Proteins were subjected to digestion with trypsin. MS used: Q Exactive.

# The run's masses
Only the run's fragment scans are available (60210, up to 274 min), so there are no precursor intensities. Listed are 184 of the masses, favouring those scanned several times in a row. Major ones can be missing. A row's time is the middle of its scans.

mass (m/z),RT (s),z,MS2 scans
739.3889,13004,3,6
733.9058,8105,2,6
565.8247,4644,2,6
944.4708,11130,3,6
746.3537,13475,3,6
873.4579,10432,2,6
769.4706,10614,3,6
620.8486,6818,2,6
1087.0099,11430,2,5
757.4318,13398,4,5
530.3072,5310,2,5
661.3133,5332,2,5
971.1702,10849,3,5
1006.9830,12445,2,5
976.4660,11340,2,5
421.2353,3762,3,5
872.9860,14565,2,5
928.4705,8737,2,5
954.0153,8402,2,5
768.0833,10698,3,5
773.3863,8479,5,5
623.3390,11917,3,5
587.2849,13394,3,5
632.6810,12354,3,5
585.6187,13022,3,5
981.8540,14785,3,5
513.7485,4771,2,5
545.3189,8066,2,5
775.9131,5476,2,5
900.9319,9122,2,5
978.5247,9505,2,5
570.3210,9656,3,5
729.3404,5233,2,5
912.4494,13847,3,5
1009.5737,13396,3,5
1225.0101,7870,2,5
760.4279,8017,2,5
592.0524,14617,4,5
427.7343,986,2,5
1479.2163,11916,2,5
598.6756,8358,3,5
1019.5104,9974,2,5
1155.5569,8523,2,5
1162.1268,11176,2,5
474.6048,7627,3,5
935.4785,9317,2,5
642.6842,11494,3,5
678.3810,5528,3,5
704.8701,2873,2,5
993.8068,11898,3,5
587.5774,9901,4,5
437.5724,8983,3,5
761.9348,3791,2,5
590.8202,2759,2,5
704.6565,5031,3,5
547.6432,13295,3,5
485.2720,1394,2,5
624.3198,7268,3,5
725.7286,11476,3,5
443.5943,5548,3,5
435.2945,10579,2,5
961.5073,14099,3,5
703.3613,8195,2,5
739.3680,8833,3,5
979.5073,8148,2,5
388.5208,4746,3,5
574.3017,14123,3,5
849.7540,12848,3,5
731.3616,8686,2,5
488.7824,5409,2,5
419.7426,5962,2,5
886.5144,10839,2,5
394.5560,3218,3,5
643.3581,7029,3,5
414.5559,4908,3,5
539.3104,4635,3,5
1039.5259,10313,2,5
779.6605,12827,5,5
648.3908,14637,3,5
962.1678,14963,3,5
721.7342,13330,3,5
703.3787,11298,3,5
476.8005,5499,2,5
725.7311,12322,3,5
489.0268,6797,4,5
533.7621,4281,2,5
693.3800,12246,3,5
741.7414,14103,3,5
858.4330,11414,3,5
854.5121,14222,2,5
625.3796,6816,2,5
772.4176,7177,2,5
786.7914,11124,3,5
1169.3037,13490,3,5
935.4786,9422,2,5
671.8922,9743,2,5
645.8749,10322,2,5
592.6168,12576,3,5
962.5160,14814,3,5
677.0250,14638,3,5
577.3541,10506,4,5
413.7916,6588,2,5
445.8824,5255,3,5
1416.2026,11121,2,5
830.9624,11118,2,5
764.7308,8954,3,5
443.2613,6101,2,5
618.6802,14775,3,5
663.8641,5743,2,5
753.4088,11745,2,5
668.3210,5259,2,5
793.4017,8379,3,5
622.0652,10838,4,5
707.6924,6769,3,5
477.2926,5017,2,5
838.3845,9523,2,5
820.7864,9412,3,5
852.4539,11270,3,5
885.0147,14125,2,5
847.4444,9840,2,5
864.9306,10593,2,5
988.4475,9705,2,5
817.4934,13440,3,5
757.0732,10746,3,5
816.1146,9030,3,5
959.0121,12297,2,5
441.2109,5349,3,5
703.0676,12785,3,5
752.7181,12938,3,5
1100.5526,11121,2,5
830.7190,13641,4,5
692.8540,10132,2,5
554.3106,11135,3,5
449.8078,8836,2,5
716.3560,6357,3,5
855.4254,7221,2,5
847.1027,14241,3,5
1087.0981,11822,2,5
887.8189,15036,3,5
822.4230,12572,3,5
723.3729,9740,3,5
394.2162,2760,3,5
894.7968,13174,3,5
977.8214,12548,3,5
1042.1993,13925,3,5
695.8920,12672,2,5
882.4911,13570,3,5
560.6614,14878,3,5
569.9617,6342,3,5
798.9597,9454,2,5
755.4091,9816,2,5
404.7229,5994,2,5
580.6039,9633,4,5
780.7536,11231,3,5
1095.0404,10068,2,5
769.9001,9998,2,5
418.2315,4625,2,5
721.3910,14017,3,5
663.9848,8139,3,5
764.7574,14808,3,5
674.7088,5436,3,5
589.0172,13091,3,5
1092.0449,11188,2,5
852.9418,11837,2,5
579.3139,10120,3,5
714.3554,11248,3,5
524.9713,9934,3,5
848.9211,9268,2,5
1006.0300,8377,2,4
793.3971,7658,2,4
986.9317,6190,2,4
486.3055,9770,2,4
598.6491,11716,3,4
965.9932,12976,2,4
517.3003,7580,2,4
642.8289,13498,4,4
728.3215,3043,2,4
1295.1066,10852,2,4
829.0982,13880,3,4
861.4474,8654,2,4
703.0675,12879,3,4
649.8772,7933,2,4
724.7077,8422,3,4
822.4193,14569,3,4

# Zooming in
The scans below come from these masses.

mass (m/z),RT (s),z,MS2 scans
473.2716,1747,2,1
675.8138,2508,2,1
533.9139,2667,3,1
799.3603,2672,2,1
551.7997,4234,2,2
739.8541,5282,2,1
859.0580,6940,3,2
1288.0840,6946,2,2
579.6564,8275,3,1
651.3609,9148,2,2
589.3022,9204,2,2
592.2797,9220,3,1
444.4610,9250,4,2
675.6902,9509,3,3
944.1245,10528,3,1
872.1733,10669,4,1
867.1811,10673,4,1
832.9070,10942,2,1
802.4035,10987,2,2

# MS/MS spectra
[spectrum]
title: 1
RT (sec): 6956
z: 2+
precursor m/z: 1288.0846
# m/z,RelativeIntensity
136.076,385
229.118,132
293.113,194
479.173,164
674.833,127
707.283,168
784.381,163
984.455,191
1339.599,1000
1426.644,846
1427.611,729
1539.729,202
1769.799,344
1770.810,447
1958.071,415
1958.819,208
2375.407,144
Hits: no reliable match

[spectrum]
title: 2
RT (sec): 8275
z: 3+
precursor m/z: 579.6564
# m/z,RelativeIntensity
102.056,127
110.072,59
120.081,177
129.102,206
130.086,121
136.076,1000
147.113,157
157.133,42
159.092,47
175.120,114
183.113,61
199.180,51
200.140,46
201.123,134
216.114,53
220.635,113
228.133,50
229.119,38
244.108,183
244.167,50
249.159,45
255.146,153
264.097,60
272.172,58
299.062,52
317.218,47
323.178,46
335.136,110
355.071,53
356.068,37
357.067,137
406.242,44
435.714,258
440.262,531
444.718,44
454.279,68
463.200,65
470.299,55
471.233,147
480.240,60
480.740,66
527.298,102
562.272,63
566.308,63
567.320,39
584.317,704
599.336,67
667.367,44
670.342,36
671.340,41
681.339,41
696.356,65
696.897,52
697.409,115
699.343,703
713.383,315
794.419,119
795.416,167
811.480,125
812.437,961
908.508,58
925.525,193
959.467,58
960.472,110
Hits: {"DLKLENVLLDGSPAPR": "firm, 99%"}
Peak labels: 102.056 imm E | 175.120 y1 | 201.123 a2 | 220.635 y4^2+ | 229.119 b2 | 255.146 y2-17 | 272.172 y2 | 440.262 y4 | 470.299 b4 | 527.298 y5 | 566.308 y6-18 | 584.317 y6 | 599.336 b5 | 681.339 y7-18 | 696.356 b6-17 | 699.343 y7 | 713.383 b6 | 794.419 y8-18 | 795.416 b7-17 | 908.508 b8-17 | 925.525 b8

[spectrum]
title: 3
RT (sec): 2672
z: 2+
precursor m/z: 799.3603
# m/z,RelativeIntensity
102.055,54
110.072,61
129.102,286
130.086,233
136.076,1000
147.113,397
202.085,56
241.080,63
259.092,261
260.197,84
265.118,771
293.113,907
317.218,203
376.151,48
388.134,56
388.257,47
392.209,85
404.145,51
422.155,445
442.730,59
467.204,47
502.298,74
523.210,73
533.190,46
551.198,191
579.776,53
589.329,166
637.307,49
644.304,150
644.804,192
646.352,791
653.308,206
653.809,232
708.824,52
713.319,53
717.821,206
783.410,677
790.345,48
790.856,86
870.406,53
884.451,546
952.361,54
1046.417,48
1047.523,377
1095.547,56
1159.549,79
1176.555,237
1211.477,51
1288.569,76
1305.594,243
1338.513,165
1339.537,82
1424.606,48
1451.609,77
Hits: {"YEEEYTHGSNAGLK": "firm, 99%"}
Peak labels: 102.055 imm E | 110.072 imm H | 129.102 y1-18 | 130.086 y1-17 | 136.076 imm Y | 147.113 y1 | 241.080 int EE-18 | 259.092 int EE | 260.197 y2 | 265.118 a2 | 293.113 b2 | 317.218 y3 | 388.134 int EEE | 388.257 y4 | 392.209 y8^2+ | 404.145 b3-18 | 422.155 b3 | 442.730 y9^2+ | 502.298 y5 | 533.190 b4-18 | 551.198 b4 | 579.776 y11-18^2+ | 589.329 y6 | 644.304 y12-18^2+ | 644.804 y12-18^2+ M+1 | 646.352 y7 | 653.308 y12^2+ | 653.809 y12^2+ M+1 | 708.824 y13-18^2+ | 717.821 y13^2+ | 783.410 y8 | 790.345 parent-18^2+ | 790.856 parent-17^2+ | 884.451 y9 | 952.361 b7 | 1047.523 y10 | 1159.549 y11-17 | 1176.555 y11 | 1288.569 y12-17 | 1305.594 y12 | 1338.513 b12 | 1451.609 b13

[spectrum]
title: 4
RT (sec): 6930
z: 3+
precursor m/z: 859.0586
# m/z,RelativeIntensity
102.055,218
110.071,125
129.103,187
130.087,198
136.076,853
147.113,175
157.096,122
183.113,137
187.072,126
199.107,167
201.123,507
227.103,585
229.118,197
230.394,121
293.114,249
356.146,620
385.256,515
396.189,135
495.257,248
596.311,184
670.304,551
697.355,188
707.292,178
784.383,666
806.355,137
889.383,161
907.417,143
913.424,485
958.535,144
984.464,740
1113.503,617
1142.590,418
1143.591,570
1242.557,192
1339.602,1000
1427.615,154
Hits: unknown

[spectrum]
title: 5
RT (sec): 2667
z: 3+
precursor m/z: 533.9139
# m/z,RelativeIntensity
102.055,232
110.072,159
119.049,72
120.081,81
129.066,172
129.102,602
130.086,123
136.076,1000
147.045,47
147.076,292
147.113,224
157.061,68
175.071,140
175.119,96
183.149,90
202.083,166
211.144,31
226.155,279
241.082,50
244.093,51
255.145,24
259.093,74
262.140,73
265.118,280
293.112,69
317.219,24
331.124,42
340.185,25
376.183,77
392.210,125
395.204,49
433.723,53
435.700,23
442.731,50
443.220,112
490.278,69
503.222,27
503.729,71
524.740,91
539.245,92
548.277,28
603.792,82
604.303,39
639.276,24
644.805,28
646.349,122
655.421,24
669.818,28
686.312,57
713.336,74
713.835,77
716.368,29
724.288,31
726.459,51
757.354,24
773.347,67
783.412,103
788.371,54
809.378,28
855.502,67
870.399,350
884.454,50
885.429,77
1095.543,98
Hits: {"YEEEYTHGSNAGLK via the M+2 peak": "fair, 80%"}
Peak labels: 102.055 imm E | 110.072 imm H | 129.102 y1-18 | 130.086 y1-17 | 136.076 imm Y | 147.113 y1 | 265.118 a2 | 293.112 b2 | 317.219 y3 | 392.210 y8^2+ | 433.723 y9-18^2+ | 442.731 y9^2+ | 644.805 y12-17^2+ | 646.349 y7 | 783.412 y8 | 884.454 y9

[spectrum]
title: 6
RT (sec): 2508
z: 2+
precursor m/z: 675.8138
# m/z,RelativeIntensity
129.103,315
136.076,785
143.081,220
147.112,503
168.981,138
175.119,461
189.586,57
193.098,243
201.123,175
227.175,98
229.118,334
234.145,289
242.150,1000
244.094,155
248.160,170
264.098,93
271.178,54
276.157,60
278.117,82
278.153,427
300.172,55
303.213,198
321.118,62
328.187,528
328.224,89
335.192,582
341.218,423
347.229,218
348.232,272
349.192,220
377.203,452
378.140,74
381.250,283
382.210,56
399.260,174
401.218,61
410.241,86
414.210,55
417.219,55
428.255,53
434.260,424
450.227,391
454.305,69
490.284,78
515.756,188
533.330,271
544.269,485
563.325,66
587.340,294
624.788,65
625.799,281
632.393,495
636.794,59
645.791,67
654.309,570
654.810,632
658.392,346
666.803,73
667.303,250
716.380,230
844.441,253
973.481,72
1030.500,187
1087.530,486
Hits: {"(+43.01)-GYGGEQEHFKR": "good, 85%"}
Peak labels: 136.076 imm Y | 175.119 y1 | 244.094 int GGE | 264.098 b2 | 303.213 y2 | 321.118 b3 | 378.140 b4 | 414.210 y6-17^2+ | 515.756 y8^2+ | 544.269 y9^2+ | 587.340 y4 | 625.799 y10^2+ | 666.803 parent-18^2+ | 667.303 parent-17^2+ | 716.380 y5 | 844.441 y6 | 973.481 y7 | 1030.500 y8 | 1087.530 y9

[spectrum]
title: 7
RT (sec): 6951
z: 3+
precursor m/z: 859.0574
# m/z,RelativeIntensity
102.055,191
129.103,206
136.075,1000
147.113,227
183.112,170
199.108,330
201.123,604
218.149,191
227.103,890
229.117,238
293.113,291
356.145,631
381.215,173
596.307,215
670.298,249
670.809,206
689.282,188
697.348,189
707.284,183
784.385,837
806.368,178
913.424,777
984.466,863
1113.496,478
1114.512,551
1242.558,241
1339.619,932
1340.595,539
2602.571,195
Hits: unknown

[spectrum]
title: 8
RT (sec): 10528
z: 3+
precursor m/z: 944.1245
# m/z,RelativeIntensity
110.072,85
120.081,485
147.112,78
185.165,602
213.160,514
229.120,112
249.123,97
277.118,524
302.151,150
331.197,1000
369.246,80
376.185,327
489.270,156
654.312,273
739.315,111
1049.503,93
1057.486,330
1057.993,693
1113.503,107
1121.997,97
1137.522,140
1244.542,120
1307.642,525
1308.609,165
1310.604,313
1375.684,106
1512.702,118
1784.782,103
Hits: {"LVFEVEPNQDFHGLVC(+57.02)EGANMLPSK": "good, 90%"}
Peak labels: 110.072 imm H | 120.081 imm F | 147.112 y1 | 185.165 a2 | 213.160 b2 | 229.120 int EV | 249.123 int FE-28 | 277.118 int FE | 331.197 y3 | 376.185 int VFE | 489.270 b4 | 739.315 int PNQDFH | 1057.486 y19^2+ | 1057.993 y19^2+ M+1 | 1113.503 y20-17^2+ | 1121.997 y20^2+ | 1375.684 y13 | 1512.702 b13

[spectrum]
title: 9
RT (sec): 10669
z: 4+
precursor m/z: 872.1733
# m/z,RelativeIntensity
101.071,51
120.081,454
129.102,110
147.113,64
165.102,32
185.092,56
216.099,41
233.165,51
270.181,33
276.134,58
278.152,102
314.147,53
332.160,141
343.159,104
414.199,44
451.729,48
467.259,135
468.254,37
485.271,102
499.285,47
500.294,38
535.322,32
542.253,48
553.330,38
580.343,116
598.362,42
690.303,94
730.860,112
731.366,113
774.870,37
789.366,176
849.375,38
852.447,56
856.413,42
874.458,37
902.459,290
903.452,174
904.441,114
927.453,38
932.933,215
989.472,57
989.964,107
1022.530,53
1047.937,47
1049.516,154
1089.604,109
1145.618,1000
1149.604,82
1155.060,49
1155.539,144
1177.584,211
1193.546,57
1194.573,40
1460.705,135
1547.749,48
Hits: {"FRC(+57.02)PEVLFQPSFIGM(+15.99)EAPGIHEATYNSIMK": "good, 90%"}
Peak labels: 101.071 imm Q | 120.081 imm F | 129.102 y1-18 | 147.113 y1 | 185.092 int PS | 276.134 int FQ | 278.152 y2 | 314.147 int PSF-18 | 332.160 int PSF | 451.729 b7^2+ | 690.303 b5 | 730.860 y13^2+ | 731.366 y13^2+ M+1 | 789.366 b6 | 856.413 y7 | 874.458 a7 | 902.459 b7 | 904.441 b15-18^2+ | 927.453 y8 | 932.933 y17^2+ | 989.472 y18^2+ | 1049.516 b8 | 1155.060 y21^2+ | 1177.584 b9 | 1193.546 y10 | 1460.705 y13

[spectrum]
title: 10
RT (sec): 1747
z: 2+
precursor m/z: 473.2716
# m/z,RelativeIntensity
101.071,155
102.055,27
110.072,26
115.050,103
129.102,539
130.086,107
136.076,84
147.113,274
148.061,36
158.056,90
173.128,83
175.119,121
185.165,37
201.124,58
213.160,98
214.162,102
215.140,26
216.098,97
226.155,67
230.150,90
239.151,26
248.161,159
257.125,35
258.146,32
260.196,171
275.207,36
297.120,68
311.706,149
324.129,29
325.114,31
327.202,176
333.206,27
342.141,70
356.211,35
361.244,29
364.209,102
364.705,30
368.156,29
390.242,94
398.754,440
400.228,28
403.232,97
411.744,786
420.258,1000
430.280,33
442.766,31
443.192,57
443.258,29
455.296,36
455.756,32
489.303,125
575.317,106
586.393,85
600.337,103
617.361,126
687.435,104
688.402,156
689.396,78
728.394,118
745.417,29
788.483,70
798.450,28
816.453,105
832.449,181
Hits: {"LSQQGAITK": "firm, 98%"}
Peak labels: 101.071 imm Q | 129.102 y1-18 | 130.086 y1-17 | 147.113 y1 | 173.128 a2 | 201.124 b2 | 230.150 y2-18 | 248.161 y2 | 257.125 int QGA | 361.244 y3 | 364.209 y7-18^2+ | 489.303 y5 | 600.337 y6-17 | 617.361 y6 | 728.394 y7-17 | 745.417 y7 | 832.449 y8

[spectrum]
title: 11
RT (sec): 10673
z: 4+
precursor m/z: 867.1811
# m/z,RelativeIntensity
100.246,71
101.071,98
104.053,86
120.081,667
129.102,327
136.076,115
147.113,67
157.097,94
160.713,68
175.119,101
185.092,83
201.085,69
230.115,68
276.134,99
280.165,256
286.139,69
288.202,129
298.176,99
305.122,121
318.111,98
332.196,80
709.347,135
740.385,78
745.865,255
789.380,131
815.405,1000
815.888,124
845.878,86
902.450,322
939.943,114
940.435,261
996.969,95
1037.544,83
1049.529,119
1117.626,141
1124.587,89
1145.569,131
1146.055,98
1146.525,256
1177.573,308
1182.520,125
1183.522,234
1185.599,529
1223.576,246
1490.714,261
Hits: {"FRC(+57.02)PEVLFQPSLIGMEAPGIHETTYNSIMK": "good, 90%"}
Peak labels: 101.071 imm Q | 104.053 imm M | 120.081 imm F | 129.102 y1-18 | 136.076 imm Y | 147.113 y1 | 280.165 int PSL-18 | 298.176 int PSL | 318.111 int GME | 745.865 y13^2+ | 789.380 b6 | 902.450 b7 | 939.943 y17^2+ | 940.435 y8-17 | 1049.529 b8 | 1177.573 b9 | 1223.576 y10 | 1490.714 y13

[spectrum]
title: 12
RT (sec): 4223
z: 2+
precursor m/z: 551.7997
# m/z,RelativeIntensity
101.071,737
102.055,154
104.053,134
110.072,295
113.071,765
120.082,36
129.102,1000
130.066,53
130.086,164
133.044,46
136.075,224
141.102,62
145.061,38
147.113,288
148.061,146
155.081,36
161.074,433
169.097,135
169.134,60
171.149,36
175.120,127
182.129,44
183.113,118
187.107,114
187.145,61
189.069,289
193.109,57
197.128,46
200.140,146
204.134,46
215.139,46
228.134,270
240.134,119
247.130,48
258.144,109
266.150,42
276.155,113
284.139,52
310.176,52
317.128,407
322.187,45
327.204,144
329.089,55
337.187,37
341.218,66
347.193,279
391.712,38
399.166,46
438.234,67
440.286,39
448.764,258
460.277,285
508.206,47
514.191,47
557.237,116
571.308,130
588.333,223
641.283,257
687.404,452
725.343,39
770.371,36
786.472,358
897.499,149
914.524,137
Hits: {"GMQVVQIAEK": "firm, 99%"}
Peak labels: 101.071 imm Q | 102.055 imm E | 104.053 imm M | 129.102 y1-18 | 130.086 y1-17 | 147.113 y1 | 161.074 a2 | 189.069 b2 | 200.140 int QV-28 | 228.134 int QV | 258.144 y2-18 | 276.155 y2 | 317.128 b3 | 327.204 int QVV | 341.218 int VQI | 347.193 y3 | 399.166 b4-17 | 440.286 int VVQI | 448.764 y8-18^2+ | 460.277 y4 | 571.308 y5-17 | 588.333 y5 | 687.404 y6 | 786.472 y7 | 897.499 y8-17 | 914.524 y8

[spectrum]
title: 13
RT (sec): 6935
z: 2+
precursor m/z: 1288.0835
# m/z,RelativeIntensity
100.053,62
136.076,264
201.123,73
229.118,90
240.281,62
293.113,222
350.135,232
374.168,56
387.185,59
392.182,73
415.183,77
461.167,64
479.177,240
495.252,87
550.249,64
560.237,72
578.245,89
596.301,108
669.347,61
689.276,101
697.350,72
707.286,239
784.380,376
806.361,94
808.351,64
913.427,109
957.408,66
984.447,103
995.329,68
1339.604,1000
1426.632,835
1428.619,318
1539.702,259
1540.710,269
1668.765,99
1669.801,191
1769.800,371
Hits: unassigned

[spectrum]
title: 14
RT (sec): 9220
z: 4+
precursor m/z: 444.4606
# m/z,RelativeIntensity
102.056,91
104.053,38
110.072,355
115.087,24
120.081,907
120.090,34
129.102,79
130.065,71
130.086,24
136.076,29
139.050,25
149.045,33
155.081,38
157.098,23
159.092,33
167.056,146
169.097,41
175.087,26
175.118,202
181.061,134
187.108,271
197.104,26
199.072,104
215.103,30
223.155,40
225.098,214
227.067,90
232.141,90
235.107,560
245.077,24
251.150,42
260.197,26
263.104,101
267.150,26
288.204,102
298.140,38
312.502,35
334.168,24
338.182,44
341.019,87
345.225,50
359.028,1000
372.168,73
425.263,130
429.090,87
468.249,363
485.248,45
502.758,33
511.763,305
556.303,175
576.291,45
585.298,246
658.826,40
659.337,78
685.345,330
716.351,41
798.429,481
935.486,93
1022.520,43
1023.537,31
Hits: {"EDVDFFSHLEMHLR": "firm, 99%"}
Peak labels: 102.056 a1 | 104.053 imm M | 110.072 imm H | 120.081 imm F | 175.118 y1 | 187.108 int DV-28 | 197.104 int SH-28 | 215.103 int DV | 223.155 int HL-28 | 225.098 int SH | 227.067 b2-18 | 235.107 int FS | 245.077 b2 | 251.150 int HL | 263.104 int DF | 288.204 y2 | 312.502 y7^3+ | 334.168 y5-18^2+ | 338.182 int SHL | 372.168 int FSH | 425.263 y3 | 468.249 y7^2+ | 485.248 int FSHL | 502.758 y8-18^2+ | 511.763 y8^2+ | 556.303 y4 | 576.291 y9-18^2+ | 585.298 y9^2+ | 658.826 y10^2+ | 685.345 y5 | 716.351 y11^2+ | 798.429 y6 | 935.486 y7 | 1022.520 y8

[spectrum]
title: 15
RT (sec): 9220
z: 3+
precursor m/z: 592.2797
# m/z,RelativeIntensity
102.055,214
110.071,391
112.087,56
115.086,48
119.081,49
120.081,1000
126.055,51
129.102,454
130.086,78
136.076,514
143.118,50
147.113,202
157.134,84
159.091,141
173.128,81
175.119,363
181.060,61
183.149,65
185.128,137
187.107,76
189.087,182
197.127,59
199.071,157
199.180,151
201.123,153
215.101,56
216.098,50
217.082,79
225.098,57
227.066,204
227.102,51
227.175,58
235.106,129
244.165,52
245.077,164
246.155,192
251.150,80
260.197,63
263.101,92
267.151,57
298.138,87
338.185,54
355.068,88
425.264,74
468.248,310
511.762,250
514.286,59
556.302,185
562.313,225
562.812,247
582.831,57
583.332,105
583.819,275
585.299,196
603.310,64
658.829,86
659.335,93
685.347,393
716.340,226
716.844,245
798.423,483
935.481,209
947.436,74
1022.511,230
Same neutral mass as scan 14, in a different charge state and at about the same time. The peaks in common include that scan's y6, y7, y7^2+, y8, y8^2+, y9^2+, y10^2+ and y11^2+.
Hits: {"EDVDFFSHLEMHLR": "firm, 99%"}
Peak labels: 102.055 a1 | 110.071 imm H | 112.087 imm R-17 | 120.081 imm F | 175.119 y1 | 187.107 int DV-28 | 215.101 int DV | 217.082 a2 | 225.098 int SH | 227.066 b2-18 | 235.106 int FS | 245.077 b2 | 251.150 int HL | 263.101 int DF | 425.264 y3 | 468.248 y7^2+ | 511.762 y8^2+ | 556.302 y4 | 585.299 y9^2+ | 658.829 y10^2+ | 659.335 y10^2+ M+1 | 685.347 y5 | 716.340 y11^2+ | 716.844 y11^2+ M+1 | 798.423 y6 | 935.481 y7 | 1022.511 y8

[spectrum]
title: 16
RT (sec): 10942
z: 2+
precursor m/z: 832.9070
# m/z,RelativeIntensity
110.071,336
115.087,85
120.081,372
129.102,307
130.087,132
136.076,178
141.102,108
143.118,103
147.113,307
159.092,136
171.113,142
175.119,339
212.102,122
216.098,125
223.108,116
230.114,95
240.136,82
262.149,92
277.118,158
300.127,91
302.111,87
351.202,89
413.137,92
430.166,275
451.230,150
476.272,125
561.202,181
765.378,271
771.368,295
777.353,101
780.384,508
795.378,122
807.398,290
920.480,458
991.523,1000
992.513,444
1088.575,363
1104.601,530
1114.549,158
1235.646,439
Hits: {"(+43.01)-SNGQMLAINEIFER": "fair, 80%"}
Peak labels: 120.081 imm F | 175.119 y1 | 277.118 int FE | 300.127 int NGQ | 302.111 b3 | 413.137 b4-17 | 430.166 b4 | 451.230 y3 | 561.202 b5 | 807.398 y6 | 920.480 y7 | 991.523 y8 | 1104.601 y9 | 1235.646 y10

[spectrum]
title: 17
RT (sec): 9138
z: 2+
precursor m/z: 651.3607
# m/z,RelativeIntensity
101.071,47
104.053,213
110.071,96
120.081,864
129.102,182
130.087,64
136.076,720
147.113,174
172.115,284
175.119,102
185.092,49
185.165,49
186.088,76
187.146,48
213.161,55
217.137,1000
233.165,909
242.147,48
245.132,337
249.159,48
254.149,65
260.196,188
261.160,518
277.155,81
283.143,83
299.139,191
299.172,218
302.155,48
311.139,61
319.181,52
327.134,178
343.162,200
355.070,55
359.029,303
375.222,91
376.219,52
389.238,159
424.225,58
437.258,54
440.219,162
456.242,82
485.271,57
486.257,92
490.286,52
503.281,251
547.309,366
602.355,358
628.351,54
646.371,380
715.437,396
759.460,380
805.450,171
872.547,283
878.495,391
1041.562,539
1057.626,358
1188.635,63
Hits: {"IFYYLVQDLK": "firm, 99%"}
Peak labels: 101.071 imm Q | 120.081 imm F | 129.102 y1-18 | 130.087 y1-17 | 136.076 imm Y | 147.113 y1 | 185.165 int LV-28 | 213.161 int LV | 233.165 a2 | 249.159 int YL-28 | 260.196 y2 | 261.160 b2 | 277.155 int YL | 283.143 int FY-28 | 299.139 int YY-28 | 311.139 int FY | 327.134 int YY | 343.162 int VQD | 375.222 y3 | 424.225 b3 | 440.219 int YYL | 456.242 int LVQD | 485.271 y4-18 | 486.257 y4-17 | 503.281 y4 | 602.355 y5 | 715.437 y6 | 878.495 y7 | 1041.562 y8 | 1188.635 y9

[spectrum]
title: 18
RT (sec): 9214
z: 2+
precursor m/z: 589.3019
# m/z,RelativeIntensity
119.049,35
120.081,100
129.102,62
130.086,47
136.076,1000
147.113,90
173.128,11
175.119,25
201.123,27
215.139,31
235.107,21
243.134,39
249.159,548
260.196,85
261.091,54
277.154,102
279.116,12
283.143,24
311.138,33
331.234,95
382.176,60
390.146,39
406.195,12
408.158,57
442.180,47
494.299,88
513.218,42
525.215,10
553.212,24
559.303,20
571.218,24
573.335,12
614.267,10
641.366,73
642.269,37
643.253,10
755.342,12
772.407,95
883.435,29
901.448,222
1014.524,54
Hits: {"YIEMFYALK": "good, 85%", "YLEMFYALK": "speculative, 15%"}
These differ only by I and L, which have the same mass.
Peak labels for the leading candidate: 120.081 imm F | 129.102 y1-18 | 130.086 y1-17 | 136.076 imm Y | 147.113 y1 | 215.139 int IE-28 | 235.107 int YA | 243.134 int IE | 249.159 a2 | 260.196 y2 | 261.091 int EM | 277.154 b2 | 279.116 int MF | 283.143 int FY-28 | 311.138 int FY | 331.234 y3 | 382.176 int FYA | 390.146 int EMF-18 | 406.195 b3 | 408.158 int EMF | 442.180 int MFY | 494.299 y4 | 513.218 int MFYA | 571.218 int EMFY | 641.366 y5 | 772.407 y6 | 883.435 y7-18 | 901.448 y7 | 1014.524 y8

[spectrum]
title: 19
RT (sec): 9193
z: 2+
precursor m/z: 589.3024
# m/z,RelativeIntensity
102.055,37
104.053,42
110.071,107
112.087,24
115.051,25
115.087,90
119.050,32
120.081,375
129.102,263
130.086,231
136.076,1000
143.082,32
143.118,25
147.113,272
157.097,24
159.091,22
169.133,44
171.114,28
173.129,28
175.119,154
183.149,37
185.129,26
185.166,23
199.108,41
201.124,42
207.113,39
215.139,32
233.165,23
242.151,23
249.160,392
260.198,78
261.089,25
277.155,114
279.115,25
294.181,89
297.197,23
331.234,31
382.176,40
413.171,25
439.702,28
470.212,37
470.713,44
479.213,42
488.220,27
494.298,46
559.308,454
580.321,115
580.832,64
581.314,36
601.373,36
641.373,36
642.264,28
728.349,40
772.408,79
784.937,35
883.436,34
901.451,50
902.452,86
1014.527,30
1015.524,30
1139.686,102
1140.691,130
Same precursor as scan 18 and at about the same time. Shared peaks include that scan's y1, y2, y3, y4, y5, y6, y7 and y8.
Hits: {"YIEMFYALK": "good, 85%", "YLEMFYALK": "speculative, 15%"}
These differ only by I and L, which have the same mass.
Peak labels for the leading candidate: 102.055 imm E | 104.053 imm M | 120.081 imm F | 129.102 y1-18 | 130.086 y1-17 | 136.076 imm Y | 147.113 y1 | 185.129 int AL | 249.160 a2 | 260.198 y2 | 261.089 int EM | 277.155 b2 | 279.115 int MF | 331.234 y3 | 382.176 int FYA | 494.298 y4 | 641.373 y5 | 772.408 y6 | 883.436 y7-18 | 901.451 y7 | 1014.527 y8 | 1015.524 y8 M+1

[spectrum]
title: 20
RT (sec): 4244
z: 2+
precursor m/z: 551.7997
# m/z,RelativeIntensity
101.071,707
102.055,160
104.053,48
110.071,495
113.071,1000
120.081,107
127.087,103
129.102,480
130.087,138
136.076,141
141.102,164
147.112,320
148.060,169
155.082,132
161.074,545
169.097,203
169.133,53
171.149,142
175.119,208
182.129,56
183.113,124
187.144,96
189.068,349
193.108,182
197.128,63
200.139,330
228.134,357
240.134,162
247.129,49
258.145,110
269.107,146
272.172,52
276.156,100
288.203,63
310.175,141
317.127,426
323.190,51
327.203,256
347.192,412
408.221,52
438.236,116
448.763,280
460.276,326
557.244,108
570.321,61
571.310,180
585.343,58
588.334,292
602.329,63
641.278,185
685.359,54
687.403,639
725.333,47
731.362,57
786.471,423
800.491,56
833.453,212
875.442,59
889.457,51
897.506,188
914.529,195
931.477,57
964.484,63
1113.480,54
The same precursor as scan 12 and at about the same time. Shared peaks include that scan's y1, y2, y3, y4, y5, y6, y7 and y8.
Hits: {"GMQVVQIAEK": "firm, 99%"}
Peak labels: 101.071 imm Q | 102.055 imm E | 104.053 imm M | 129.102 y1-18 | 130.087 y1-17 | 147.112 y1 | 161.074 a2 | 189.068 b2 | 258.145 y2-18 | 276.156 y2 | 317.127 b3 | 327.203 int QVV | 347.192 y3 | 448.763 y8-18^2+ | 460.276 y4 | 570.321 y5-18 | 571.310 y5-17 | 588.334 y5 | 687.403 y6 | 786.471 y7 | 897.506 y8-17 | 914.529 y8

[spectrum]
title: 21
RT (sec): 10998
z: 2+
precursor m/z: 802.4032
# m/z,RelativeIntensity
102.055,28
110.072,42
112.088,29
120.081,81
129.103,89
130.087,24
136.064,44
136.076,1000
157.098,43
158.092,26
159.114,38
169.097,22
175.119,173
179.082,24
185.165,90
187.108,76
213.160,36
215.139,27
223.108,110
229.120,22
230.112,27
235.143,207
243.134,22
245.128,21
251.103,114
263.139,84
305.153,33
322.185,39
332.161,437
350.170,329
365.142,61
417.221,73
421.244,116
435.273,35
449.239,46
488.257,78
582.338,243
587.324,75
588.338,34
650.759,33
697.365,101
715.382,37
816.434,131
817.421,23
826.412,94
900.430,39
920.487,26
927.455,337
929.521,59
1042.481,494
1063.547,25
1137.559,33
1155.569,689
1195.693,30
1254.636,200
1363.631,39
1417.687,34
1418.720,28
Hits: {"VSYVLDTEDFLFR": "firm, 99%"}
Peak labels: 102.055 imm E | 112.088 imm R-17 | 120.081 imm F | 136.076 imm Y | 158.092 y1-17 | 159.114 a2 | 169.097 b2-18 | 175.119 y1 | 185.165 int VL-28 | 187.108 b2 | 213.160 int VL | 223.108 int SY-28 | 229.120 int LD | 235.143 int YV-28 | 251.103 int SY | 263.139 int YV | 322.185 y2 | 332.161 b3-18 | 350.170 b3 | 421.244 a4 | 435.273 y3 | 449.239 b4 | 582.338 y4 | 697.365 y5 | 826.412 y6 | 927.455 y7 | 1042.481 y8 | 1137.559 y9-18 | 1155.569 y9 | 1254.636 y10 | 1417.687 y11

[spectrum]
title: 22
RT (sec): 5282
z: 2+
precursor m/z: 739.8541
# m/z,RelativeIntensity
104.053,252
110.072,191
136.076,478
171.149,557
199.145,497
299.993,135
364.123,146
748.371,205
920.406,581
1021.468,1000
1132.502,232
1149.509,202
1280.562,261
Hits: {"VVMQTGDAELEMR": "good, 90%"}
Peak labels: 104.053 imm M | 171.149 a2 | 199.145 b2 | 748.371 y6 | 920.406 y8 | 1021.468 y9 | 1132.502 y10-17 | 1149.509 y10 | 1280.562 y11

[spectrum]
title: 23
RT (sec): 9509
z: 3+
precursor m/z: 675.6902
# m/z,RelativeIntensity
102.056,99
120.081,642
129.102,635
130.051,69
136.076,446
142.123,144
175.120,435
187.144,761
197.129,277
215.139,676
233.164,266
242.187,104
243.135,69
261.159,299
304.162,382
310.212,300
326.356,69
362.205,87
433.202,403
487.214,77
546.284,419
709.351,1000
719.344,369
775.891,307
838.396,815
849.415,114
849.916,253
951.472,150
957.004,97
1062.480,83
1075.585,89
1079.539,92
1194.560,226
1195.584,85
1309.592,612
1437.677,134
Hits: {"ITLFLKDDQLEYLEER": "firm, 99%"}
Peak labels: 102.056 imm E | 120.081 imm F | 136.076 imm Y | 175.120 y1 | 187.144 a2 | 197.129 b2-18 | 215.139 b2 | 233.164 int LF-28 | 242.187 int LK | 243.135 int LE | 261.159 int LF | 304.162 y2 | 310.212 b3-18 | 362.205 int TLF | 433.202 y3 | 487.214 int KDDQ | 546.284 y4 | 709.351 y5 | 719.344 y11^2+ | 775.891 y12^2+ | 838.396 y6 | 849.415 y13^2+ | 951.472 y7 | 1079.539 y8 | 1194.560 y9 | 1309.592 y10 | 1437.677 y11

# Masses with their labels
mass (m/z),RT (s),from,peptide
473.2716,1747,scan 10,LSQQGAITK
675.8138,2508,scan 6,(+43.01)-GYGGEQEHFKR
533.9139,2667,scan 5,YEEEYTHGSNAGLK via the M+2 peak (uncertain)
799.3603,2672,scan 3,YEEEYTHGSNAGLK
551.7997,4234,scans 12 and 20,GMQVVQIAEK
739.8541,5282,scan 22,VVMQTGDAELEMR
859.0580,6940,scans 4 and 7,unknown
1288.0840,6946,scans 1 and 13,unknown
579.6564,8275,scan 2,DLKLENVLLDGSPAPR
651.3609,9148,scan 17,IFYYLVQDLK
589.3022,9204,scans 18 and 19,YIEMFYALK
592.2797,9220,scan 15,EDVDFFSHLEMHLR
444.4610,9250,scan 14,EDVDFFSHLEMHLR
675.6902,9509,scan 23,ITLFLKDDQLEYLEER
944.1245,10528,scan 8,LVFEVEPNQDFHGLVC(+57.02)EGANMLPSK
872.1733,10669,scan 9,FRC(+57.02)PEVLFQPSFIGM(+15.99)EAPGIHEATYNSIMK
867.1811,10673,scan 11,FRC(+57.02)PEVLFQPSLIGMEAPGIHETTYNSIMK
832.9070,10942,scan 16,(+43.01)-SNGQMLAINEIFER (uncertain)
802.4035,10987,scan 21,VSYVLDTEDFLFR